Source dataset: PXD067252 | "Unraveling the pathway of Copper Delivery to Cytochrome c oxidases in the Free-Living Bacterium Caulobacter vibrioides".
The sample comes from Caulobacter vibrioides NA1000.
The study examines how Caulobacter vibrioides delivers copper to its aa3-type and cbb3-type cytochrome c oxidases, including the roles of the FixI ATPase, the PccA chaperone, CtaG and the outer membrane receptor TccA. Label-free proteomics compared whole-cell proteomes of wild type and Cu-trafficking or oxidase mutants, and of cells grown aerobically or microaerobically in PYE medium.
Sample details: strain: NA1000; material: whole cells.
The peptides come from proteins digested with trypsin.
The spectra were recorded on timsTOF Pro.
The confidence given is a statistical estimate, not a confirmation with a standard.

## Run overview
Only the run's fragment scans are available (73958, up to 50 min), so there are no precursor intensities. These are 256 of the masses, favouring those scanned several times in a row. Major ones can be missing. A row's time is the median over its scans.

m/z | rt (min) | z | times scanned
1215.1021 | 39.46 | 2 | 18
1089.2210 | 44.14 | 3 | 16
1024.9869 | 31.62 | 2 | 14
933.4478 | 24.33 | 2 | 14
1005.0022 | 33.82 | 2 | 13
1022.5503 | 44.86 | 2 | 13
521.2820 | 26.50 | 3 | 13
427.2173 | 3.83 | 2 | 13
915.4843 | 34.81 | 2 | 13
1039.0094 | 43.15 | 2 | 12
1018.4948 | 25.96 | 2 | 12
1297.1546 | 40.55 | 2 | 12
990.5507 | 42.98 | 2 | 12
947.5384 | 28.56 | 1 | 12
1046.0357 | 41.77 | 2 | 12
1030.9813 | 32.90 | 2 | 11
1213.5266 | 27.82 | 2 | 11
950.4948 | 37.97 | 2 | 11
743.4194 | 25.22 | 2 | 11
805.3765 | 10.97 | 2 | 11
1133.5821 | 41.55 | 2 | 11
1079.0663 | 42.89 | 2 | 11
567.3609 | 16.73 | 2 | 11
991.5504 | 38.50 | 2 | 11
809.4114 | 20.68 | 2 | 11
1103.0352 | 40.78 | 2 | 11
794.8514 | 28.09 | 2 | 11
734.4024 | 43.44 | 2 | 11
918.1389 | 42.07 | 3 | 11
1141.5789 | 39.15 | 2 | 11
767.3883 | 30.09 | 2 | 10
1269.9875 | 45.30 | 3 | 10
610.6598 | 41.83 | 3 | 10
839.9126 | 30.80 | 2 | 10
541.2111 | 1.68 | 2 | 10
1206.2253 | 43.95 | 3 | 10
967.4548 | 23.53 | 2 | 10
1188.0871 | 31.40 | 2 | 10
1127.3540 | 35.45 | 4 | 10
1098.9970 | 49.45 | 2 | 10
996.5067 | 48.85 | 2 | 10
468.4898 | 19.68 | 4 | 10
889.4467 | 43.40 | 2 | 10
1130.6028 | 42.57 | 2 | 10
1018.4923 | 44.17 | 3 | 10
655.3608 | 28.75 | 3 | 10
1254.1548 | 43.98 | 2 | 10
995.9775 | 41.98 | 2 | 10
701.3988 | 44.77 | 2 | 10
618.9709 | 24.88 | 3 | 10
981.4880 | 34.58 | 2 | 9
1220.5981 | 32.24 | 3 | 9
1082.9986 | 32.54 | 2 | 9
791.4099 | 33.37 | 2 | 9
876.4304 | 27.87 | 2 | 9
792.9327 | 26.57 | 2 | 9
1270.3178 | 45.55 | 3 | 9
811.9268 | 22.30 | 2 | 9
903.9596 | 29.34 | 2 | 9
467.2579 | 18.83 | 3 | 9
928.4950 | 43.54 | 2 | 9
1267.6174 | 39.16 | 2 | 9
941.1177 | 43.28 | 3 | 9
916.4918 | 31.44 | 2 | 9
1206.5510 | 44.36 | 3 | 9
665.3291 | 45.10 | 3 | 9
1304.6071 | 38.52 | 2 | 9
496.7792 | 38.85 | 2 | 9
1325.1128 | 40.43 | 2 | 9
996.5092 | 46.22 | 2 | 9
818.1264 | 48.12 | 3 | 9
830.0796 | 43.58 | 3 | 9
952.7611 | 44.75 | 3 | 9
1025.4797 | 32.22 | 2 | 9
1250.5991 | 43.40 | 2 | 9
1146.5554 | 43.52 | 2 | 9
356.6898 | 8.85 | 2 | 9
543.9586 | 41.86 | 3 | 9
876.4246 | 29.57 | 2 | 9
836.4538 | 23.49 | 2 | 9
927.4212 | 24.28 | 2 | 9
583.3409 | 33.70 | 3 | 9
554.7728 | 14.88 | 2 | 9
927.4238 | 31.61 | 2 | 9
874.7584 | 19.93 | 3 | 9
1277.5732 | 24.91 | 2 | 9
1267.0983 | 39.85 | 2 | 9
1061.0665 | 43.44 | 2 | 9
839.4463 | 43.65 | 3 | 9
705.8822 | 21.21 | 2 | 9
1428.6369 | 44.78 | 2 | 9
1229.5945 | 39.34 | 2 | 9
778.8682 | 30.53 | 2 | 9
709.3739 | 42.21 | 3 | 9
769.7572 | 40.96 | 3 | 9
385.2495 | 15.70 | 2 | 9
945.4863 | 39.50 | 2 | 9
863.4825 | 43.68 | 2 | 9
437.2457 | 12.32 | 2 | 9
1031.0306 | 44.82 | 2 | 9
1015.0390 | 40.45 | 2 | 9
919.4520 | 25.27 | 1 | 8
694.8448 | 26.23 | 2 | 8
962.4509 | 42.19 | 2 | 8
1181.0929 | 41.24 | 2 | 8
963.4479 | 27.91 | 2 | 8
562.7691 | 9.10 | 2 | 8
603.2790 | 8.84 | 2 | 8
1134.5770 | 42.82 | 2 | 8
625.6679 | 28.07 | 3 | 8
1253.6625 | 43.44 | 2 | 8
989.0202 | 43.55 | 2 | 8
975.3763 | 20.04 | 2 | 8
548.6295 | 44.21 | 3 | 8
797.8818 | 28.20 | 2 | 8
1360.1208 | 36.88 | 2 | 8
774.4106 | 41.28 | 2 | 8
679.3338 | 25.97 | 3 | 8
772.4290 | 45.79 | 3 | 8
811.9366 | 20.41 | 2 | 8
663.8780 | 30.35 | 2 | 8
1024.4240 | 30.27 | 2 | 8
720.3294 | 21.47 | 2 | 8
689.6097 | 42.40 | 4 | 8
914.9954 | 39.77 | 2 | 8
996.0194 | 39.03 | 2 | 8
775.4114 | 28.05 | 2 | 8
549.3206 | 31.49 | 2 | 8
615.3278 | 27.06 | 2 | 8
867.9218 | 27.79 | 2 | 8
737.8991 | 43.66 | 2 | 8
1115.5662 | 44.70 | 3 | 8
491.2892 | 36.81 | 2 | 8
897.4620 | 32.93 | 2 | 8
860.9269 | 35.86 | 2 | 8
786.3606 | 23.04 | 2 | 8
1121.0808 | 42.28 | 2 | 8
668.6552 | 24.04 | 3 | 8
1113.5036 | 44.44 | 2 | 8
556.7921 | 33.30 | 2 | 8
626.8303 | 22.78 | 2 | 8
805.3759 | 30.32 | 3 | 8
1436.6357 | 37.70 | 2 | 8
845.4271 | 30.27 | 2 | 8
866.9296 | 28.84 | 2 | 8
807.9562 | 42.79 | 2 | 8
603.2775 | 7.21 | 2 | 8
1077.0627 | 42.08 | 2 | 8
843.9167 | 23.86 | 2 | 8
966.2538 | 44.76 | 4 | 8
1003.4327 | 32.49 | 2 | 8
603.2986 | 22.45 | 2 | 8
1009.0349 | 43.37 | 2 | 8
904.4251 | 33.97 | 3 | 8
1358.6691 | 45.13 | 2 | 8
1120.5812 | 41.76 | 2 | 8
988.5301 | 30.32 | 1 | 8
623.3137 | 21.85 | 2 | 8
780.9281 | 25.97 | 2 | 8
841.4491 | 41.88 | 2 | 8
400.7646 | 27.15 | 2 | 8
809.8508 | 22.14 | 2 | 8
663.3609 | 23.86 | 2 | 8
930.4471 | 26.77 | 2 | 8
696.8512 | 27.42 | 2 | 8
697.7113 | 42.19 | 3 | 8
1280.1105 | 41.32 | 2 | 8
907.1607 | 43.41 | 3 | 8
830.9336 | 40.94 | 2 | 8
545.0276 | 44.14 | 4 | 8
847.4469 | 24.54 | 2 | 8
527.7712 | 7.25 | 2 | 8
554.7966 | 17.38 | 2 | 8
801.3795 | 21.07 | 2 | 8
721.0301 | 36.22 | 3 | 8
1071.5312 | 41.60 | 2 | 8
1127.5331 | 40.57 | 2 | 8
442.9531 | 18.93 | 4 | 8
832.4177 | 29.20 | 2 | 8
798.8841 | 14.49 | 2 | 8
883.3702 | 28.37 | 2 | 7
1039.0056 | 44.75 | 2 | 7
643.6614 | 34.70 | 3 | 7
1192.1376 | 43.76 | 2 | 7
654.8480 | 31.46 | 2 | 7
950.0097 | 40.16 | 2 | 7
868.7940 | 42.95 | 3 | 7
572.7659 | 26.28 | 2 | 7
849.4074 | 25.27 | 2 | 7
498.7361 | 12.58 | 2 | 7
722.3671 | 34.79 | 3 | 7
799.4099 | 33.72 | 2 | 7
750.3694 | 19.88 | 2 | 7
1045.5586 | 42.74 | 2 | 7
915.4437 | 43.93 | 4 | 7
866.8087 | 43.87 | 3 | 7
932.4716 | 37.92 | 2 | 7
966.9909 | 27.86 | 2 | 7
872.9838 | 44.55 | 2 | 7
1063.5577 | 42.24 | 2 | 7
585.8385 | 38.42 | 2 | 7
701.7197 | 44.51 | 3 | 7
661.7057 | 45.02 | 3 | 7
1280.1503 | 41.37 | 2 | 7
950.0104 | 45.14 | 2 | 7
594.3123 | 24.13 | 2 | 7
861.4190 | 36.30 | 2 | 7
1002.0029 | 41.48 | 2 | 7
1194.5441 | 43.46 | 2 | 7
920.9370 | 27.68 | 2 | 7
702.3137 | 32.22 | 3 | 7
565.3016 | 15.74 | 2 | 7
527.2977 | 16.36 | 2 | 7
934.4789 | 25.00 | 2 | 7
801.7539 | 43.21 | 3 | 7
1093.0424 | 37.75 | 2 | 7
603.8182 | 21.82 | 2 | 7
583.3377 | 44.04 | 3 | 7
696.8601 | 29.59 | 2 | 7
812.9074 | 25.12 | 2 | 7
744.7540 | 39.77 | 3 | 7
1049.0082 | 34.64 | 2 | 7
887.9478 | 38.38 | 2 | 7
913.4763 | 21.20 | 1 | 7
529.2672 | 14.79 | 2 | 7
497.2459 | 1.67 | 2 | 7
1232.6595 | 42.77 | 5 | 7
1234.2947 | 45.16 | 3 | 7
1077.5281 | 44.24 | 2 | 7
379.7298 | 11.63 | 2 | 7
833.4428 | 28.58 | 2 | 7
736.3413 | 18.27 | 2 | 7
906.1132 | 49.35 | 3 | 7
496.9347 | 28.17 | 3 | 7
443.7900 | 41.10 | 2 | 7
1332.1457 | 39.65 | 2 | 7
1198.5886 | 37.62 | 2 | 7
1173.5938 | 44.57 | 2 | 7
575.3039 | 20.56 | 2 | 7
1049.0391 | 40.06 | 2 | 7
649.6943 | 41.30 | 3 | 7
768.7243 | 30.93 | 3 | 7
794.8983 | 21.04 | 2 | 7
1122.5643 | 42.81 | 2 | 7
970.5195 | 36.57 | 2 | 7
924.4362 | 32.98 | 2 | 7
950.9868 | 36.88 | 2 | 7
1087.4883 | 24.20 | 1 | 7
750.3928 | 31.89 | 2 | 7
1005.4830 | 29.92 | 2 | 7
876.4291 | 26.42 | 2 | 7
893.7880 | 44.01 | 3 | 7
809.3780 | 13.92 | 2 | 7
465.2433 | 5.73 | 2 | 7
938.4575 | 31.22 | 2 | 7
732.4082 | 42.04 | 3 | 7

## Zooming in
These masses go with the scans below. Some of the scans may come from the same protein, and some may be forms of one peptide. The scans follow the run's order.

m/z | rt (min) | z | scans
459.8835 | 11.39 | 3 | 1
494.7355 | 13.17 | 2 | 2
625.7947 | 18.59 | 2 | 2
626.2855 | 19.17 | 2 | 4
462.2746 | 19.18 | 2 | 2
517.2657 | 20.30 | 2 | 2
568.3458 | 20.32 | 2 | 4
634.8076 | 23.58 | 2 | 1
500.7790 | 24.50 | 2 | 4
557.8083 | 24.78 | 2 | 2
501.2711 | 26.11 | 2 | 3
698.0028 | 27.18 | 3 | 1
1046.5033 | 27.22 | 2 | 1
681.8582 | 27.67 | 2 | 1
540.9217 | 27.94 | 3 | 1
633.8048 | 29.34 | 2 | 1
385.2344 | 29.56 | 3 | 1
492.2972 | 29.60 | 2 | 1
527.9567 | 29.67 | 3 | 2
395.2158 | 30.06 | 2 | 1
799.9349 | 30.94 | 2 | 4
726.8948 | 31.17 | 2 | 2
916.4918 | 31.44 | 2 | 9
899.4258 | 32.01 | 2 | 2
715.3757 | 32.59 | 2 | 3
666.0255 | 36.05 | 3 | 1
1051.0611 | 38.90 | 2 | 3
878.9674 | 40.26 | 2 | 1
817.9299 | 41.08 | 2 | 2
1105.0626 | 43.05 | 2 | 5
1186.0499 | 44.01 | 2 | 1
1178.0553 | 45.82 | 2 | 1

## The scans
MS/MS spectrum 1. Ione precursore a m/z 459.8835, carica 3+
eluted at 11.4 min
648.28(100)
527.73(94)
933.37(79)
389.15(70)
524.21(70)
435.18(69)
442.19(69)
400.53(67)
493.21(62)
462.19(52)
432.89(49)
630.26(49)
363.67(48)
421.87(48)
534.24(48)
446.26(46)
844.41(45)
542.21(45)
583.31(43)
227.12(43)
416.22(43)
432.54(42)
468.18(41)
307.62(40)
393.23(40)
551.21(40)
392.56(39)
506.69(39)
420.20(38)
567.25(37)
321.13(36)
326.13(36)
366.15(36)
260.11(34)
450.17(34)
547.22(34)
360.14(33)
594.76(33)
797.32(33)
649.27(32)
Candidate: GGHGPQNM[Oxidation]HDAIK, 0.90
Marked peaks:
  446.26 y4
  583.31 y5
  844.41 y7
  421.87 y11+++
  534.24 b6
  648.28 b7
  524.21 b10++
  630.26 b7-H2O
  551.21 b11-NH3++
  420.20 HGPQ internal

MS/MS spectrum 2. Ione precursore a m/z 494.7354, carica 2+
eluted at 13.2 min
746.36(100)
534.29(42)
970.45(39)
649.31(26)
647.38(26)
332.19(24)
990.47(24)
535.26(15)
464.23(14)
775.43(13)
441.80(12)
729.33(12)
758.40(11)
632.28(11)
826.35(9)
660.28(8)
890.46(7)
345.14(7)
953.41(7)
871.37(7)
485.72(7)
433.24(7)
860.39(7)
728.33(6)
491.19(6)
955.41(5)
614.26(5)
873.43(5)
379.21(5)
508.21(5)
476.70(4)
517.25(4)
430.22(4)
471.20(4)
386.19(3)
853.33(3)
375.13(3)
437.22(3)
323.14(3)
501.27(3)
Candidate: QNPNAMASR, 0.99
Marked peaks:
  464.23 y4
  535.26 y5
  649.31 y6
  746.36 y7
  517.25 y5-H2O
  632.28 y6-NH3
  729.33 y7-NH3
  323.14 b3-NH3
  508.21 b5-NH3

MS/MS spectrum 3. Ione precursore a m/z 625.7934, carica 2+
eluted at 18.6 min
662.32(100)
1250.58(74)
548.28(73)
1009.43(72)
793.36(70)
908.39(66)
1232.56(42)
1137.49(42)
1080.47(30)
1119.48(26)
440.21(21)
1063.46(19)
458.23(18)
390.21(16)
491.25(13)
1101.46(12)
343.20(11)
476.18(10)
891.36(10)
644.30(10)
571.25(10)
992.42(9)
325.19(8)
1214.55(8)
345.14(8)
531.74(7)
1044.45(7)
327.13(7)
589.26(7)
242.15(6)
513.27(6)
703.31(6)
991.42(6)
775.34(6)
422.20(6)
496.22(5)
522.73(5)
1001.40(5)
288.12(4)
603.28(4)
Candidate: LGATDMNGTTNR, 0.99
Marked peaks:
  390.21 y3
  491.25 y4
  548.28 y5
  662.32 y6
  793.36 y7
  908.39 y8
  1009.43 y9
  1080.47 y10
  1137.49 y11
  242.15 b3
  343.20 b4
  458.23 b5
  589.26 b6
  703.31 b7
  775.34 y7-H2O
  891.36 y8-NH3
  991.42 y9-H2O
  496.22 y9-H2O++
  1063.46 y10-NH3
  531.74 y10-H2O++
  1119.48 y11-H2O
  325.19 b4-H2O
  440.21 b5-H2O
  571.25 b6-H2O
  1250.58 p
  288.12 ATD internal
  345.14 GATD internal

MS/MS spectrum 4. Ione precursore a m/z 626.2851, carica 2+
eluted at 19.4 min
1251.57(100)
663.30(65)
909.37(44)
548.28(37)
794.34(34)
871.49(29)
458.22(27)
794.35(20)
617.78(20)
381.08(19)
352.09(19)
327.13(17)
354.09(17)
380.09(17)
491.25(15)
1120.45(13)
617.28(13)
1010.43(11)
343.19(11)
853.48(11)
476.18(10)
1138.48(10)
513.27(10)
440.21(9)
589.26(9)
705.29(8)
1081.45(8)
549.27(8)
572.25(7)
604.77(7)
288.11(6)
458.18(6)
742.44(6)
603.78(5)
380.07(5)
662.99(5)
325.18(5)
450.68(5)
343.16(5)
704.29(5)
Against scan 3, this peptide measures about 0.98 Da heavier. The peaks in common include scan 3's b4, b5, b6, y4 and y5. Moved by the same mass: scan 3's b7 to 704.29, y6 to 663.30, y7 to 794.34, y8 to 909.37, y9 to 1010.43.
Candidate: LGATDMN[Deamidated]GTTNR, 0.99
Marked peaks:
  491.25 y4
  548.28 y5
  663.30 y6
  794.34 y7
  909.37 y8
  1010.43 y9
  1081.45 y10
  1138.48 y11
  343.19 b4
  458.22 b5
  589.26 b6
  704.29 b7
  1120.45 y11-H2O
  325.18 b4-H2O
  440.21 b5-H2O
  617.28 p-H2O++

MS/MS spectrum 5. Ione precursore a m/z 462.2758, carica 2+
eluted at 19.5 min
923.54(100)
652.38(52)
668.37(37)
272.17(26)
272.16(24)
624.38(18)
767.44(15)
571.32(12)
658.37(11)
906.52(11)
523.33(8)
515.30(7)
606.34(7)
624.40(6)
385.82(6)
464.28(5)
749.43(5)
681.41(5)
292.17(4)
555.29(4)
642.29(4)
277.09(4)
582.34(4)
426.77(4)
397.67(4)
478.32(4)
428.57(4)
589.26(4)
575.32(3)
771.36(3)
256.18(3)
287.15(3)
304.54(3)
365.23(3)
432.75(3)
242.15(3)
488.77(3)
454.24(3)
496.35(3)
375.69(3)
Candidate: RVPGLEPR, 0.99
Marked peaks:
  272.17 y2
  571.32 y5
  668.37 y6
  767.44 y7
  256.18 b2
  523.33 b5
  652.38 b6
  749.43 b7
  624.38 a6
  923.54 p

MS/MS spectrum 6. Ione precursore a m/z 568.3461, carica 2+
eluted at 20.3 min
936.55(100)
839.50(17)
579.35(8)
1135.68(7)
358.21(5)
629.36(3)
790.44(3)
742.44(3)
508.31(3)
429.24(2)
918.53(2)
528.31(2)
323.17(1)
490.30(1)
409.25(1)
Candidate: AKPPITVAPNK, 0.99
Marked peaks:
  358.21 y3
  429.24 y4
  528.31 y5
  629.36 y6
  742.44 y7
  839.50 y8
  936.55 y9
  490.30 b5-NH3
  1135.68 p
  409.25 PPIT internal
  508.31 PPITV internal
  579.35 PPITVA internal

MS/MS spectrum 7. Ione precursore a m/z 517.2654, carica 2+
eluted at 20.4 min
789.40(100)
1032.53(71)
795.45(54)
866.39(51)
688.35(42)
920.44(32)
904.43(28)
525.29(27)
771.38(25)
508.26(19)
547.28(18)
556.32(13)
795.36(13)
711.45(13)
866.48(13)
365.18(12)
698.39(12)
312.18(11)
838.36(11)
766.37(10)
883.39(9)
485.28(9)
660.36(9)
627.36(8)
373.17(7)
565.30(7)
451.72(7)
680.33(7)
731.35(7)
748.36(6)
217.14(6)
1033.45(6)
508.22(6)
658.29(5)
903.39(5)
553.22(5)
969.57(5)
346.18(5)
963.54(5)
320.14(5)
Candidate: LMTYNVHR, 0.99
Marked peaks:
  312.18 y2
  525.29 y4
  688.35 y5
  789.40 y6
  920.44 y7
  346.18 b3
  771.38 y6-H2O
  451.72 y7-H2O++
  217.14 a2
  508.26 p-H2O++
Probable second peptide in the scan: KDELGDLSR (2+, m/z 516.77): b3 373.17, y5 547.28, y6 660.36, y8 904.43

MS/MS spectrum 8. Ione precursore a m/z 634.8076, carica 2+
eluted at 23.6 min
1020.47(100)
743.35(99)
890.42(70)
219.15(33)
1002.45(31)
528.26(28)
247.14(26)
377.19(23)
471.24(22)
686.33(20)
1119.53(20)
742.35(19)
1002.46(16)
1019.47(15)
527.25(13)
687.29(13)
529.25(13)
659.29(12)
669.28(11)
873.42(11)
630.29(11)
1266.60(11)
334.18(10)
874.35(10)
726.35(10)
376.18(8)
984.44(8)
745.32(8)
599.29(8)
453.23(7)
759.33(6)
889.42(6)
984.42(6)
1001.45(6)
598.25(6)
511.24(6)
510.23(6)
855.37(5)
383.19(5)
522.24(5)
Candidate: unidentified

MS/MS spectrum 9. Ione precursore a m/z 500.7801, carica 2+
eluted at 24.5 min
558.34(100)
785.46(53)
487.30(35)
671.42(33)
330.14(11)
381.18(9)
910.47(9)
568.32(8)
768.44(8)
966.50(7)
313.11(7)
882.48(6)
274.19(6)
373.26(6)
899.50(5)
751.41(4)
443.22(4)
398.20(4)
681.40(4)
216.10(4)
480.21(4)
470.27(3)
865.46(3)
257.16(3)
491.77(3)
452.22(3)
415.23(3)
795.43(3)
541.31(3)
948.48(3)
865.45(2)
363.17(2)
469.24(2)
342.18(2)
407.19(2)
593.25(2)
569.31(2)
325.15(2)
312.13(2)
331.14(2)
Candidate: TNNLANVVR, 0.99
Marked peaks:
  274.19 y2
  373.26 y3
  487.30 y4
  558.34 y5
  671.42 y6
  785.46 y7
  899.50 y8
  216.10 b2
  330.14 b3
  443.22 b4
  257.16 y2-NH3
  470.27 y4-NH3
  541.31 y5-NH3
  768.44 y7-NH3
  882.48 y8-NH3
  312.13 b3-H2O
  313.11 b3-NH3
  415.23 a4
  491.77 p-H2O++
  342.18 NNL internal

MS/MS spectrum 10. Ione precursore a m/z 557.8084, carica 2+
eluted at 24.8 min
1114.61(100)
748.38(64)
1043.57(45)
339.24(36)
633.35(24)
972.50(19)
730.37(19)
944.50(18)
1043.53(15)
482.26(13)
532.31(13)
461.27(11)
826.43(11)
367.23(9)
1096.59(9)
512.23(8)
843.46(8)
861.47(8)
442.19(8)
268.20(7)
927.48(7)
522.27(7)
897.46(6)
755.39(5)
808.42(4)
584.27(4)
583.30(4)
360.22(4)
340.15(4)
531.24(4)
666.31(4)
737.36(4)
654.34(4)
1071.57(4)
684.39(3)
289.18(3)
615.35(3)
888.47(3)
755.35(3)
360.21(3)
Candidate: AVT[Dehydrated]LDTATAAAK, 0.90
Marked peaks:
  289.18 y3
  360.22 y4
  461.27 y5
  532.31 y6
  633.35 y7
  748.38 y8
  861.47 y9
  944.50 y10
  1043.57 y11
  367.23 b4
  482.26 b5
  583.30 b6
  654.34 b7
  755.39 b8
  826.43 b9
  897.46 b10
  615.35 y7-H2O
  730.37 y8-H2O
  843.46 y9-H2O
  927.48 y10-NH3
  808.42 b9-H2O
  339.24 a4
  1114.61 p

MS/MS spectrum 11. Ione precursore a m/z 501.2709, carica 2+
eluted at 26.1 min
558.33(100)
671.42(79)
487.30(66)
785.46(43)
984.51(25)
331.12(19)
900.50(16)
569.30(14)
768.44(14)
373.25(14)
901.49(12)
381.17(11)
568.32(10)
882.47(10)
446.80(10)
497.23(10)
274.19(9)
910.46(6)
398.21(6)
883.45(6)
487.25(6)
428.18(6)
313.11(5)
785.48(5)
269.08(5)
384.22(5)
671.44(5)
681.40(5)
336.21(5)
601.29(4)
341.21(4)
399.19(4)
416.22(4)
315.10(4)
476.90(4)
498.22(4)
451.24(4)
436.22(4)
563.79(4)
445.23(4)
Relative to scan 9, the neutral mass is about 0.98 Da heavier. Shared peaks include scan 9's y2, y3, y4, y5, y6 and y7. Shifted by that mass: that scan's b3 to 331.12, y8 to 900.50.
Candidate: TN[Deamidated]NLANVVR, 0.99
Marked peaks:
  274.19 y2
  373.25 y3
  487.30 y4
  558.33 y5
  671.42 y6
  336.21 y6++
  785.46 y7
  900.50 y8
  331.12 b3
  768.44 y7-NH3
  883.45 y8-NH3
  313.11 b3-H2O
  497.23 b5-H2O
  498.22 b5-NH3
  384.22 ANVV internal

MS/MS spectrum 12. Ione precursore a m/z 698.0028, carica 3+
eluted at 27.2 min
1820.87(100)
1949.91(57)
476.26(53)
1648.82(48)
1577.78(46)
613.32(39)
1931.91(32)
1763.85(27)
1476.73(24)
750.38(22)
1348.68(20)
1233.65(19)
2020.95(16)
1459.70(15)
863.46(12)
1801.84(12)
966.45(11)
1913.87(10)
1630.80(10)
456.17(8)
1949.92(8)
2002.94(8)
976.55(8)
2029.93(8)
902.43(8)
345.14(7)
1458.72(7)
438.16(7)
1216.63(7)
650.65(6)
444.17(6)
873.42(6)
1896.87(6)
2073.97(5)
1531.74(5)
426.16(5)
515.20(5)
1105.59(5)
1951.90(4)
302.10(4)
Candidate: AAEGDATQDQELLHHPGFR, 0.99
Marked peaks:
  476.26 y4
  613.32 y5
  750.38 y6
  863.46 y7
  976.55 y8
  1105.59 y9
  1233.65 y10
  1348.68 y11
  1476.73 y12
  1577.78 y13
  1648.82 y14
  1763.85 y15
  1820.87 y16
  1949.91 y17
  650.65 y17+++
  2020.95 y18
  444.17 b5
  515.20 b6
  1216.63 y10-NH3
  1458.72 y12-H2O
  1459.70 y12-NH3
  1630.80 y14-H2O
  873.42 y15-H2O++
  902.43 y16-NH3++
  1931.91 y17-H2O
  966.45 y17-H2O++
  2002.94 y18-H2O
  426.16 b5-H2O
  302.10 EGD internal
  345.14 TQD internal

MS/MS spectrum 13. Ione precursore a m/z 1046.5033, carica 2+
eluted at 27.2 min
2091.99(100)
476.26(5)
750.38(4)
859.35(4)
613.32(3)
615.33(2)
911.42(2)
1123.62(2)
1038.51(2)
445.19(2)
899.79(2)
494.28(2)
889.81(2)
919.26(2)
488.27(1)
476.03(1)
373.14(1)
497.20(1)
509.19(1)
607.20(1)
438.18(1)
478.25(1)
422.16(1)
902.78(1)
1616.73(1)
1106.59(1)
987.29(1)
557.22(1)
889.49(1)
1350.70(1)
The same neutral mass as scan 12, at another charge and at about the same time. Shared peaks include that scan's y4, y5 and y6.
Candidate: AAEGDATQDQELLHHPGFR, 0.60
Marked peaks:
  476.26 y4
  613.32 y5
  750.38 y6
  859.35 b9
  1616.73 b15
  497.20 b6-H2O
  2091.99 p

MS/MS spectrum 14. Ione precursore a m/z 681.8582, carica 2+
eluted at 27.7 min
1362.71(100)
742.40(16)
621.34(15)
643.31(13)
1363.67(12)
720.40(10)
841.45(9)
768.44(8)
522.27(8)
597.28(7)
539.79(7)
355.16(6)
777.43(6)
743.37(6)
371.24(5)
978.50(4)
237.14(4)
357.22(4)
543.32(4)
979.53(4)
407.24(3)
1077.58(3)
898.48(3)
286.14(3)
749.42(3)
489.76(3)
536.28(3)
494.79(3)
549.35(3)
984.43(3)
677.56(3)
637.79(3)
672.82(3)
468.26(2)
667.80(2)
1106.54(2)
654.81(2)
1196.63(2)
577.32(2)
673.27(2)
Candidate: unidentified

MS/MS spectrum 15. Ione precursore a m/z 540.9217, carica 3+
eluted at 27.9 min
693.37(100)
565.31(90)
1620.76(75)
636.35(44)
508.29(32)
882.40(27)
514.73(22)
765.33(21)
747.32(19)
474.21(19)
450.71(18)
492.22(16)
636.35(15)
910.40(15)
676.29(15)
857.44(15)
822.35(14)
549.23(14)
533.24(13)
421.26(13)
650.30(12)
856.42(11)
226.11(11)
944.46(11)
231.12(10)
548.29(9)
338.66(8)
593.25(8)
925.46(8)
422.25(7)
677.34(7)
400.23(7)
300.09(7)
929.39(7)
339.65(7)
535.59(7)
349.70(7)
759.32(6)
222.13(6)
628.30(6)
Candidate: [Glu->pyro-Glu]-EDKHWSYGAGSFVR, 0.65
Marked peaks:
  421.26 y3
  508.29 y4
  565.31 y5
  636.35 y6
  693.37 y7
  856.42 y8
  492.22 b4
  339.65 b5++
  765.33 b6
  925.46 y9-H2O
  474.21 b4-H2O
  747.32 b6-H2O
  910.40 b7-H2O
  1620.76 p

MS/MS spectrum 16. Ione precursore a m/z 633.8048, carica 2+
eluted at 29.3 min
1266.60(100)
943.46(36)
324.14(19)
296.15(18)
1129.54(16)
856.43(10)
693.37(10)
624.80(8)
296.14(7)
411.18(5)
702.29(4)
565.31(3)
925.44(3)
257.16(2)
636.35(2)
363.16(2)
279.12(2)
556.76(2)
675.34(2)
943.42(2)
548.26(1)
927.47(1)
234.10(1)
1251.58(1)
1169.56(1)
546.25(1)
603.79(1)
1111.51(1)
Candidate: HWSYGAGSFVR, 0.99
Marked peaks:
  565.31 y5
  636.35 y6
  693.37 y7
  856.43 y8
  943.46 y9
  1129.54 y10
  324.14 b2
  411.18 b3
  702.29 b6
  257.16 y2-NH3
  925.44 y9-H2O
  556.76 y10-NH3++
  296.15 a2
  624.80 p-H2O++
  1266.60 p

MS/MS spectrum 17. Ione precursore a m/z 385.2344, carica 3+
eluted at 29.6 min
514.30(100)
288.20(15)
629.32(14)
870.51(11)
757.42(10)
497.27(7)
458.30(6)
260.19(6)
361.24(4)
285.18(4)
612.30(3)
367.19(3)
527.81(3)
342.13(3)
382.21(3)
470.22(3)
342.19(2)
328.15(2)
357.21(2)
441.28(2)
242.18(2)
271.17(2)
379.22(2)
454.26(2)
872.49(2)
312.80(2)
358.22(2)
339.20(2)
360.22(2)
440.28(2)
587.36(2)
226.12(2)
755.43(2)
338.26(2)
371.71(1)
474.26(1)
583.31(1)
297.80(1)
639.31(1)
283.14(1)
Candidate: VALLKDPEIR, 0.99
Marked peaks:
  288.20 y2
  514.30 y4
  629.32 y5
  757.42 y6
  379.22 y6++
  870.51 y7
  527.81 y9++
  497.27 y4-NH3
  612.30 y5-NH3
  360.22 b7-H2O++
  242.18 LK internal
  342.13 DPE internal
  357.21 LKD internal
  454.26 LKDP internal
  470.22 KDPE internal

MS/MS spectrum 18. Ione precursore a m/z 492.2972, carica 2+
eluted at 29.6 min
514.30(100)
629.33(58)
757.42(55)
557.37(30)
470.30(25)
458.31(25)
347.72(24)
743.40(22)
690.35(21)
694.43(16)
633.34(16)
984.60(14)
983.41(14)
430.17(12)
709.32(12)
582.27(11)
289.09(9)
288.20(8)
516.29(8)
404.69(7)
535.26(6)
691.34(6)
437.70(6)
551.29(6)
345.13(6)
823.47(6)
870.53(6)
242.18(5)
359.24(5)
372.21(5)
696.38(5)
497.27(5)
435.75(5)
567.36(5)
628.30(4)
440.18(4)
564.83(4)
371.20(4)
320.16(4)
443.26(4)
Compared with scan 17, the neutral mass is about 170.10 Da lighter. The peaks in common include that scan's y2, y4, y5 and y6.
Candidate: LLKDPEIR, 0.99
Marked peaks:
  288.20 y2
  514.30 y4
  629.33 y5
  757.42 y6
  435.75 y7++
  470.30 b4
  567.36 b5
  696.38 b6
  497.27 y4-NH3

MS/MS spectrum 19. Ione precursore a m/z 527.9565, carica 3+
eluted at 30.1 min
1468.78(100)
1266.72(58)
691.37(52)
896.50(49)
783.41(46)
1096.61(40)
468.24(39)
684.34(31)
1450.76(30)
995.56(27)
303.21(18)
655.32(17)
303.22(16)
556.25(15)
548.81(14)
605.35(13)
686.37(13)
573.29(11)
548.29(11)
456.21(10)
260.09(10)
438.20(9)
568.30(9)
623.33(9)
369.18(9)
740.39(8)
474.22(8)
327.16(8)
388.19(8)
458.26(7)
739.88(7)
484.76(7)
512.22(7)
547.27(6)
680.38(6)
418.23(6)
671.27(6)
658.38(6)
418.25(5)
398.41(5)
Candidate: LSN[Deamidated]GLTVIVHEDRK, 0.98
Marked peaks:
  303.22 y2
  418.25 y3
  684.34 y5
  783.41 y6
  896.50 y7
  995.56 y8
  1096.61 y9
  548.81 y9++
  605.35 y10++
  1266.72 y11
  691.37 y12++
  1468.78 y13
  686.37 b7
  1450.76 y13-H2O
  468.24 b5-H2O
  260.09 SN[Deamidated]G internal

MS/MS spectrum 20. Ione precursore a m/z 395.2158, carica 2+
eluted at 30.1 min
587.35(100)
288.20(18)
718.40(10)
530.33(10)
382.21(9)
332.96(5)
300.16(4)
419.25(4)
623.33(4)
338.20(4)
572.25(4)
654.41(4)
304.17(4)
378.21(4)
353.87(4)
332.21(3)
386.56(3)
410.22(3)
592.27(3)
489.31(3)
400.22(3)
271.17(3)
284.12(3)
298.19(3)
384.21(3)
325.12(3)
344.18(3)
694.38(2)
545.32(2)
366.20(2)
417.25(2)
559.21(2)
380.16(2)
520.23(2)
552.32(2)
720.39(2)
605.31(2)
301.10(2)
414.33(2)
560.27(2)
Candidate: AMGLELR, 0.99
Marked peaks:
  288.20 y2
  417.25 y3
  530.33 y4
  587.35 y5
  718.40 y6
  400.22 y3-NH3
  300.16 GLE internal

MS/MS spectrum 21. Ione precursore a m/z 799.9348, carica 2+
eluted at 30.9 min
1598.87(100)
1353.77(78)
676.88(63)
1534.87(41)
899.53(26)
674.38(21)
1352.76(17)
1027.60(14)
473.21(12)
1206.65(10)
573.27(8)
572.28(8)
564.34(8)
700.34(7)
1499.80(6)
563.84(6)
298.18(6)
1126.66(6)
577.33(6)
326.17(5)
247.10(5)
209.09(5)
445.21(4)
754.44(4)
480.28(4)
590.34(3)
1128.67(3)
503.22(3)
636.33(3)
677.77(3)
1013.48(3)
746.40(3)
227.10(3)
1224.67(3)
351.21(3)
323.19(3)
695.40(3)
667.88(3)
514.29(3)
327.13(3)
Candidate: VM[Oxidation]PEVGAPKPPSFVK, 0.99
Marked peaks:
  480.28 y4
  577.33 y5
  674.38 y6
  899.53 y8
  1027.60 y10
  1126.66 y11
  1352.76 y13
  676.88 y13++
  1499.80 y14
  473.21 b4
  572.28 b5
  700.34 b7
  667.88 y13-H2O++
  636.33 b7-CH4SO
  445.21 a4
  1598.87 p
  326.17 PEV internal

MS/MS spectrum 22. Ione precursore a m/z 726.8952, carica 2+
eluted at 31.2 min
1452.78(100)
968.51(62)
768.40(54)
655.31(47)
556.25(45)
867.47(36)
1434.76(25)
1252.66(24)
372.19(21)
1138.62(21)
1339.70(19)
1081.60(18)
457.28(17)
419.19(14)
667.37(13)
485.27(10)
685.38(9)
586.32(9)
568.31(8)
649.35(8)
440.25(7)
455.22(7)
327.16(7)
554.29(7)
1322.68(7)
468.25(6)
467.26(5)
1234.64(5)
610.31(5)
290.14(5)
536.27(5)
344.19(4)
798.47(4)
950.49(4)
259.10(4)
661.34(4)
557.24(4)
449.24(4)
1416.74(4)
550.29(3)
Candidate: LSNGLTVIVHEDR, 0.99
Marked peaks:
  290.14 y2
  419.19 y3
  556.25 y4
  655.31 y5
  768.40 y6
  867.47 y7
  968.51 y8
  1081.60 y9
  1138.62 y10
  1252.66 y11
  1339.70 y12
  372.19 b4
  485.27 b5
  586.32 b6
  685.38 b7
  798.47 b8
  1234.64 y11-H2O
  661.34 y12-H2O++
  467.26 b5-H2O
  468.25 b5-NH3
  568.31 b6-H2O
  667.37 b7-H2O
  344.19 a4
  457.28 a5
  1452.78 p
  259.10 SNG internal

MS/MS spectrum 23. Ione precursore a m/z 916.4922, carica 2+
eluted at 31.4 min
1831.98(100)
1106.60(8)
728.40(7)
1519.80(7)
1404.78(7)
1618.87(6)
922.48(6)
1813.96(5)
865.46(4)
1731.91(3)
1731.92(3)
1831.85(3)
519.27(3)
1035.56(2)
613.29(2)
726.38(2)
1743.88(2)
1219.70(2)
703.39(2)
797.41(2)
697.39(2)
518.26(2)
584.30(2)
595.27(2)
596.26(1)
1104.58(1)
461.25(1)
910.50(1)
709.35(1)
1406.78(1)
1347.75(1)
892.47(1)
Candidate: unknown
Part of the spectrum fits: VNVNGGAIAIGHPIGASGAR (2+, m/z 915.99): y5 461.25, y8 728.40, y9 865.46, y10 922.48, y11 1035.56, y12 1106.60, y13 1219.70, y15 1347.75, y16 1404.78, y19 1731.92

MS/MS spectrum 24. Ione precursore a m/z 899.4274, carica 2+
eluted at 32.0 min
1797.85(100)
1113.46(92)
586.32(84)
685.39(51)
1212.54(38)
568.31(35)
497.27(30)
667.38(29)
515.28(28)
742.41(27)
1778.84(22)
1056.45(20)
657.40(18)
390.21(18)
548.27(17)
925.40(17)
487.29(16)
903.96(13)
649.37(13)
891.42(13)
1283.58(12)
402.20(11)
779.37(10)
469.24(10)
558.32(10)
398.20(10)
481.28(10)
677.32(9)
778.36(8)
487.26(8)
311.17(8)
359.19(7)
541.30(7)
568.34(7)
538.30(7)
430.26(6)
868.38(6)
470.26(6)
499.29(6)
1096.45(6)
Candidate: AGVSSLAVGMM[Oxidation]TEGTTNR, 0.98
Marked peaks:
  390.21 y3
  548.27 y5
  677.32 y6
  778.36 y7
  925.40 y8
  1056.45 y9
  1113.46 y10
  1212.54 y11
  1283.58 y12
  402.20 b5
  515.28 b6
  586.32 b7
  685.39 b8
  742.41 b9
  1096.45 y10-NH3
  497.27 b6-H2O
  568.31 b7-H2O
  667.38 b8-H2O
  487.29 a6
  558.32 a7
  657.40 a8
  1797.85 p
  359.19 SSLA internal

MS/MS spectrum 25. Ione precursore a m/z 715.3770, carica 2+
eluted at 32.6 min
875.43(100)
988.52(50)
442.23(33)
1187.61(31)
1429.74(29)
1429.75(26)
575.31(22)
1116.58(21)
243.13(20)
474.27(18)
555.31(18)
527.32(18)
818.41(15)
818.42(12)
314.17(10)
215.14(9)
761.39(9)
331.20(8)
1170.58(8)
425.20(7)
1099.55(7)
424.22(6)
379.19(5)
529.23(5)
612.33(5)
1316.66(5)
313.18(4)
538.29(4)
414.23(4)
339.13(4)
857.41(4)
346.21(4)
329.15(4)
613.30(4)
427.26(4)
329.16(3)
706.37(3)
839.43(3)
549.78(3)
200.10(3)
Candidate: LEAQLGGWTGAQAK, 0.99
Marked peaks:
  346.21 y3
  474.27 y5
  575.31 y6
  761.39 y7
  818.41 y8
  875.43 y9
  988.52 y10
  1116.58 y11
  1187.61 y12
  1316.66 y13
  243.13 b2
  314.17 b3
  442.23 b4
  555.31 b5
  612.33 b6
  1099.55 y11-NH3
  549.78 y11-H2O++
  1170.58 y12-NH3
  424.22 b4-H2O
  425.20 b4-NH3
  538.29 b5-NH3
  215.14 a2
  414.23 a4
  527.32 a5
  706.37 p-H2O++
  1429.74 p
  200.10 AQ internal
  313.18 AQL internal
  329.15 EAQ internal

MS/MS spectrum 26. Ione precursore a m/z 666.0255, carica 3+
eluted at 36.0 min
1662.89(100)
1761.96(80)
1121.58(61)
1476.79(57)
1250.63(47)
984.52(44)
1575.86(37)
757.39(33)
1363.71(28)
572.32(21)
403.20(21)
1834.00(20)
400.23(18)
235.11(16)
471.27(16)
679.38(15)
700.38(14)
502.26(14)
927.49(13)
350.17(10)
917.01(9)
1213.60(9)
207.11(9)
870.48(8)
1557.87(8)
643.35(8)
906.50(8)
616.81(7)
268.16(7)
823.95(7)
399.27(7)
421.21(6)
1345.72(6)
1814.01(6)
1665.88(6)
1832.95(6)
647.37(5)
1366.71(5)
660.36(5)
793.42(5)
Candidate: YAVSVIIEHGGLGGATAGAPR, 0.99
Marked peaks:
  400.23 y4
  471.27 y5
  572.32 y6
  643.35 y7
  700.38 y8
  757.39 y9
  870.48 y10
  927.49 y11
  984.52 y12
  1121.58 y13
  1250.63 y14
  1363.71 y15
  1476.79 y16
  1575.86 y17
  1662.89 y18
  1761.96 y19
  917.01 y20++
  235.11 b2
  421.21 b4
  616.81 y14-H2O++
  1345.72 y15-H2O
  1557.87 y17-H2O
  403.20 b4-H2O
  502.26 b5-H2O
  207.11 a2

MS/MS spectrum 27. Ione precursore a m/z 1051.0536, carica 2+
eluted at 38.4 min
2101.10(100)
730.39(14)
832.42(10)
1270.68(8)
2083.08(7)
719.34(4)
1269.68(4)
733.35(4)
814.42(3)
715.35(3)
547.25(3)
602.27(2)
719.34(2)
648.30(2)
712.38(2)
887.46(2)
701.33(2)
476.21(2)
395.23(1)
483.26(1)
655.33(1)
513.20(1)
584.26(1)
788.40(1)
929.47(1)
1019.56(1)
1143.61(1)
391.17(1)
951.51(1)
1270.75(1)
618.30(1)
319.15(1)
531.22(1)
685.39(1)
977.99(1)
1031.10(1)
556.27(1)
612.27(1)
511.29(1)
Candidate: VTGAM[Oxidation]ATALPTIDIPHTTFK, 0.99
Marked peaks:
  395.23 y3
  730.39 y6
  1269.68 y11
  476.21 b5
  547.25 b6
  648.30 b7
  719.34 b8
  832.42 b9
  929.47 b10
  1143.61 b12
  977.99 b19++
  712.38 y6-H2O
  483.26 b6-CH4SO
  655.33 b8-CH4SO
  701.33 b8-H2O
  814.42 b9-H2O
  2101.10 p

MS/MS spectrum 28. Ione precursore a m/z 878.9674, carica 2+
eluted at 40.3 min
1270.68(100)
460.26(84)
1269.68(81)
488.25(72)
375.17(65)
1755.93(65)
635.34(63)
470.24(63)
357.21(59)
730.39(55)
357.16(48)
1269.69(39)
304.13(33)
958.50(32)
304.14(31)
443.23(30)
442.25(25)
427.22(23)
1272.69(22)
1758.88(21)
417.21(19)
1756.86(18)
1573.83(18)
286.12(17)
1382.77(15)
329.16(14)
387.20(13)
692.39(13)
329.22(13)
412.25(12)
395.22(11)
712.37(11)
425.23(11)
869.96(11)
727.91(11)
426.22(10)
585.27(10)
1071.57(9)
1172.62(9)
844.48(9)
Compared with scan 27, the neutral mass is about 344.17 Da lighter. Shared peaks include scan 27's y3, y6 and y11. Moved by the same mass: that scan's b7 to 304.13 (b3 here), b8 to 375.17 (b4 here), b9 to 488.25 (b5 here).
Candidate: MATALPTIDIPHTTFK, 0.99
Marked peaks:
  395.22 y3
  730.39 y6
  958.50 y8
  1071.57 y9
  1172.62 y10
  1269.68 y11
  635.34 y11++
  1382.77 y12
  304.13 b3
  375.17 b4
  488.25 b5
  712.37 y6-H2O
  357.16 b4-H2O
  470.24 b5-H2O
  460.26 a5
  869.96 p-H2O++
  357.21 ATAL internal
  427.22 PTID internal
  1270.68 y11 iso1

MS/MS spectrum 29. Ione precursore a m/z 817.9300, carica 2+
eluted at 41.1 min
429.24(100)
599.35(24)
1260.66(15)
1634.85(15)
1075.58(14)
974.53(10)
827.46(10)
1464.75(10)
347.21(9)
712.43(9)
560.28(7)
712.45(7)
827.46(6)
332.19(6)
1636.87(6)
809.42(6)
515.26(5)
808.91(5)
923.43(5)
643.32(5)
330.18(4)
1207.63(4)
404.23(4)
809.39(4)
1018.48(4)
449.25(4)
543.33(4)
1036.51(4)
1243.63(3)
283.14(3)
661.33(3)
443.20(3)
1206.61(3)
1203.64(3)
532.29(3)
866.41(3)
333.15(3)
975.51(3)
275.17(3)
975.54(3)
Candidate: AVGFGQTFDIGIPGQK, 0.99
Marked peaks:
  275.17 y2
  332.19 y3
  429.24 y4
  599.35 y6
  712.43 y7
  827.46 y8
  974.53 y9
  1075.58 y10
  1203.64 y11
  1260.66 y12
  1464.75 y14
  560.28 b6
  661.33 b7
  923.43 b9
  1036.51 b10
  1206.61 b12
  1243.63 y12-NH3
  643.32 b7-H2O
  1018.48 b10-H2O
  532.29 a6
  808.91 p-H2O++
  809.42 p-NH3++
  1634.85 p
  283.14 PGQ internal

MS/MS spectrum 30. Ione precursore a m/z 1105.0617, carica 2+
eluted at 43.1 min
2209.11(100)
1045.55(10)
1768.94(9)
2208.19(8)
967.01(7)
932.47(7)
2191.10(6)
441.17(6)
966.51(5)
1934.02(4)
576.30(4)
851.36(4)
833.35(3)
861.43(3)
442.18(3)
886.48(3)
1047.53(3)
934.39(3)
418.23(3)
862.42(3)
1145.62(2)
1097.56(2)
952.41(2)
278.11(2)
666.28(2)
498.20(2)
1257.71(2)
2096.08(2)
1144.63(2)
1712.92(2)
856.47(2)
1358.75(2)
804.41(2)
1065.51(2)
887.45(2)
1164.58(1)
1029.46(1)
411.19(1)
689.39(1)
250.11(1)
Candidate: NYYGPANATLVLAGDISAAEAK, 0.99
Marked peaks:
  418.23 y4
  576.30 y6
  689.39 y7
  804.41 y8
  861.43 y9
  932.47 y10
  1045.55 y11
  1144.63 y12
  1257.71 y13
  1358.75 y14
  856.47 y18++
  1768.94 y19
  966.51 y20++
  278.11 b2
  441.17 b3
  498.20 b4
  666.28 b6
  851.36 b8
  952.41 b9
  1065.51 b10
  1164.58 b11
  833.35 b8-H2O
  250.11 a2
  2209.11 p
  967.01 y20++ iso1

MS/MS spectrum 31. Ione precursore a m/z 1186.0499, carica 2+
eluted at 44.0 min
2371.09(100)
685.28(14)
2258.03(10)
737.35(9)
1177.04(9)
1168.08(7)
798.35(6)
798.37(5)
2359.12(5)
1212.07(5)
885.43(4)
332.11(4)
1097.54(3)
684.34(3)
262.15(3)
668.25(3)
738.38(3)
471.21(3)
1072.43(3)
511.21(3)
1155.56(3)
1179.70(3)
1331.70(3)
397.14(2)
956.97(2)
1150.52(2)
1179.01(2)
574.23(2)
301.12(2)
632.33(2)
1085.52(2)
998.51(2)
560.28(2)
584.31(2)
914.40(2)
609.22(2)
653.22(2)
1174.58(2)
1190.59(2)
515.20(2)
Candidate: NPSDEAAIDVM[Oxidation]NTLFGGDFVSR, 0.60
Marked peaks:
  262.15 y2
  737.35 y7
  685.28 b7
  798.37 b8
  668.25 b7-NH3
  1177.04 p-H2O++
  2371.09 p

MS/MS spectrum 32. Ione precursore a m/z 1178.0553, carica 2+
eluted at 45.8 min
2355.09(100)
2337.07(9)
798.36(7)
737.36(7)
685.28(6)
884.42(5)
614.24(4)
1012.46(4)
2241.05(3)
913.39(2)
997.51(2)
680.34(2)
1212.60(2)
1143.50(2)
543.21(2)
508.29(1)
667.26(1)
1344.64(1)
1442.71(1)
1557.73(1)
Candidate: NPSDEAAIDVMNTLFGGDFVSR, 0.99
Marked peaks:
  508.29 y4
  680.34 y6
  737.36 y7
  884.42 y8
  997.51 y9
  1212.60 y11
  1442.71 y13
  1557.73 y14
  2241.05 y21
  543.21 b5
  614.24 b6
  685.28 b7
  798.36 b8
  913.39 b9
  1012.46 b10
  1143.50 b11
  2355.09 p

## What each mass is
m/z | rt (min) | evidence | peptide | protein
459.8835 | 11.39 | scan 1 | GGHGPQNM[Oxidation]HDAIK | Cell elongation specific D,D-transpeptidase (A0A0H3C8J0)
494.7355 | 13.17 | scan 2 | QNPNAMASR | M16 family peptidase (A0A0H3CB39)
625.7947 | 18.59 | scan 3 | LGATDMNGTTNR | M16 family peptidase (A0A0H3CB39)
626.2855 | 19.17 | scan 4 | LGATDMN[Deamidated]GTTNR | M16 family peptidase (A0A0H3CB39)
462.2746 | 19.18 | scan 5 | RVPGLEPR | Endonuclease/exonuclease/phosphatase family protein (A0A0H3C408)
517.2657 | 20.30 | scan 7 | LMTYNVHR | Endonuclease/exonuclease/phosphatase family protein (A0A0H3C408)
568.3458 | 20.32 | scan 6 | AKPPITVAPNK | M16 family peptidase (A0A0H3CB39)
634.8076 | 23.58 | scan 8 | unknown | -
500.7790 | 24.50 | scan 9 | TNNLANVVR | M16 family peptidase (A0A0H3CB39)
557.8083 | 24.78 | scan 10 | AVT[Dehydrated]LDTATAAAK | M16 family peptidase (A0A0H3CB39)
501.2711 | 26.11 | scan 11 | TN[Deamidated]NLANVVR | M16 family peptidase (A0A0H3CB39)
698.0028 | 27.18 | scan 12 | AAEGDATQDQELLHHPGFR | Cell elongation specific D,D-transpeptidase (A0A0H3C8J0)
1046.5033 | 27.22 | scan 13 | AAEGDATQDQELLHHPGFR (uncertain) | Cell elongation specific D,D-transpeptidase (A0A0H3C8J0), if the peptide is right
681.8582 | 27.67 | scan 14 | unknown | -
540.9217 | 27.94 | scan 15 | [Glu->pyro-Glu]-EDKHWSYGAGSFVR (uncertain) | M16 family peptidase (A0A0H3CB39), if the peptide is right
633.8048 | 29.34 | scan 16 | HWSYGAGSFVR | M16 family peptidase (A0A0H3CB39)
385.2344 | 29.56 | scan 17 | VALLKDPEIR | Cell elongation specific D,D-transpeptidase (A0A0H3C8J0)
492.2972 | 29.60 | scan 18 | LLKDPEIR | Cell elongation specific D,D-transpeptidase (A0A0H3C8J0)
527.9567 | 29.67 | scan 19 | LSN[Deamidated]GLTVIVHEDRK | M16 family peptidase (A0A0H3CB39)
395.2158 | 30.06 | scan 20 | AMGLELR | M16 family peptidase (A0A0H3CB39)
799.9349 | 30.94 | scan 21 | VM[Oxidation]PEVGAPKPPSFVK | M16 family peptidase (A0A0H3CB39)
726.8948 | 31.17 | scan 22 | LSNGLTVIVHEDR | M16 family peptidase (A0A0H3CB39)
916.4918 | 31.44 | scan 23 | unknown | -
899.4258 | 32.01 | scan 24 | AGVSSLAVGMM[Oxidation]TEGTTNR | M16 family peptidase (A0A0H3CB39)
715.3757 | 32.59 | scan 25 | LEAQLGGWTGAQAK | M16 family peptidase (A0A0H3CB39)
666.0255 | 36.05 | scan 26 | YAVSVIIEHGGLGGATAGAPR | Cell elongation specific D,D-transpeptidase (A0A0H3C8J0)
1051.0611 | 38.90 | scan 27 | VTGAM[Oxidation]ATALPTIDIPHTTFK | M16 family peptidase (A0A0H3CB39)
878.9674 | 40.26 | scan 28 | MATALPTIDIPHTTFK | M16 family peptidase (A0A0H3CB39)
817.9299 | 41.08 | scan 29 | AVGFGQTFDIGIPGQK | Cell elongation specific D,D-transpeptidase (A0A0H3C8J0)
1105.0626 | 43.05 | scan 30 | NYYGPANATLVLAGDISAAEAK | M16 family peptidase (A0A0H3CB39)
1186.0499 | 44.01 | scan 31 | NPSDEAAIDVM[Oxidation]NTLFGGDFVSR (uncertain) | M16 family peptidase (A0A0H3CB39), if the peptide is right
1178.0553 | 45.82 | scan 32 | NPSDEAAIDVMNTLFGGDFVSR | M16 family peptidase (A0A0H3CB39)

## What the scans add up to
- Scans 1, 12, 17, 18, 26 and 29: 6 peptides of Cell elongation specific D,D-transpeptidase (CCNA_01615, A0A0H3C8J0). These scans cover residues 190-208, 376-388, 413-428, 591-611 and 618-627 of its 672 residues. Scan 13 may belong here too.
- Scans 2, 3, 4, 6, 9, 10, 11, 16, 19, 20, 21, 22, 24, 25, 27, 28, 30 and 32: 16 peptides of M16 family peptidase (CCNA_02661, A0A0H3CB39). These scans cover residues 46-79, 129-140, 239-260, 403-411, 488-502, 543-560, 633-641, 701-725, 751-772, 782-792, 883-894 and 919-925 of its 935 residues. Scans 15 and 31 may belong here too.
- Scans 5 and 7: 2 peptides of Endonuclease/exonuclease/phosphatase family protein (CCNA_00557, A0A0H3C408). These scans cover residues 6-13 and 103-110 of its 259 residues.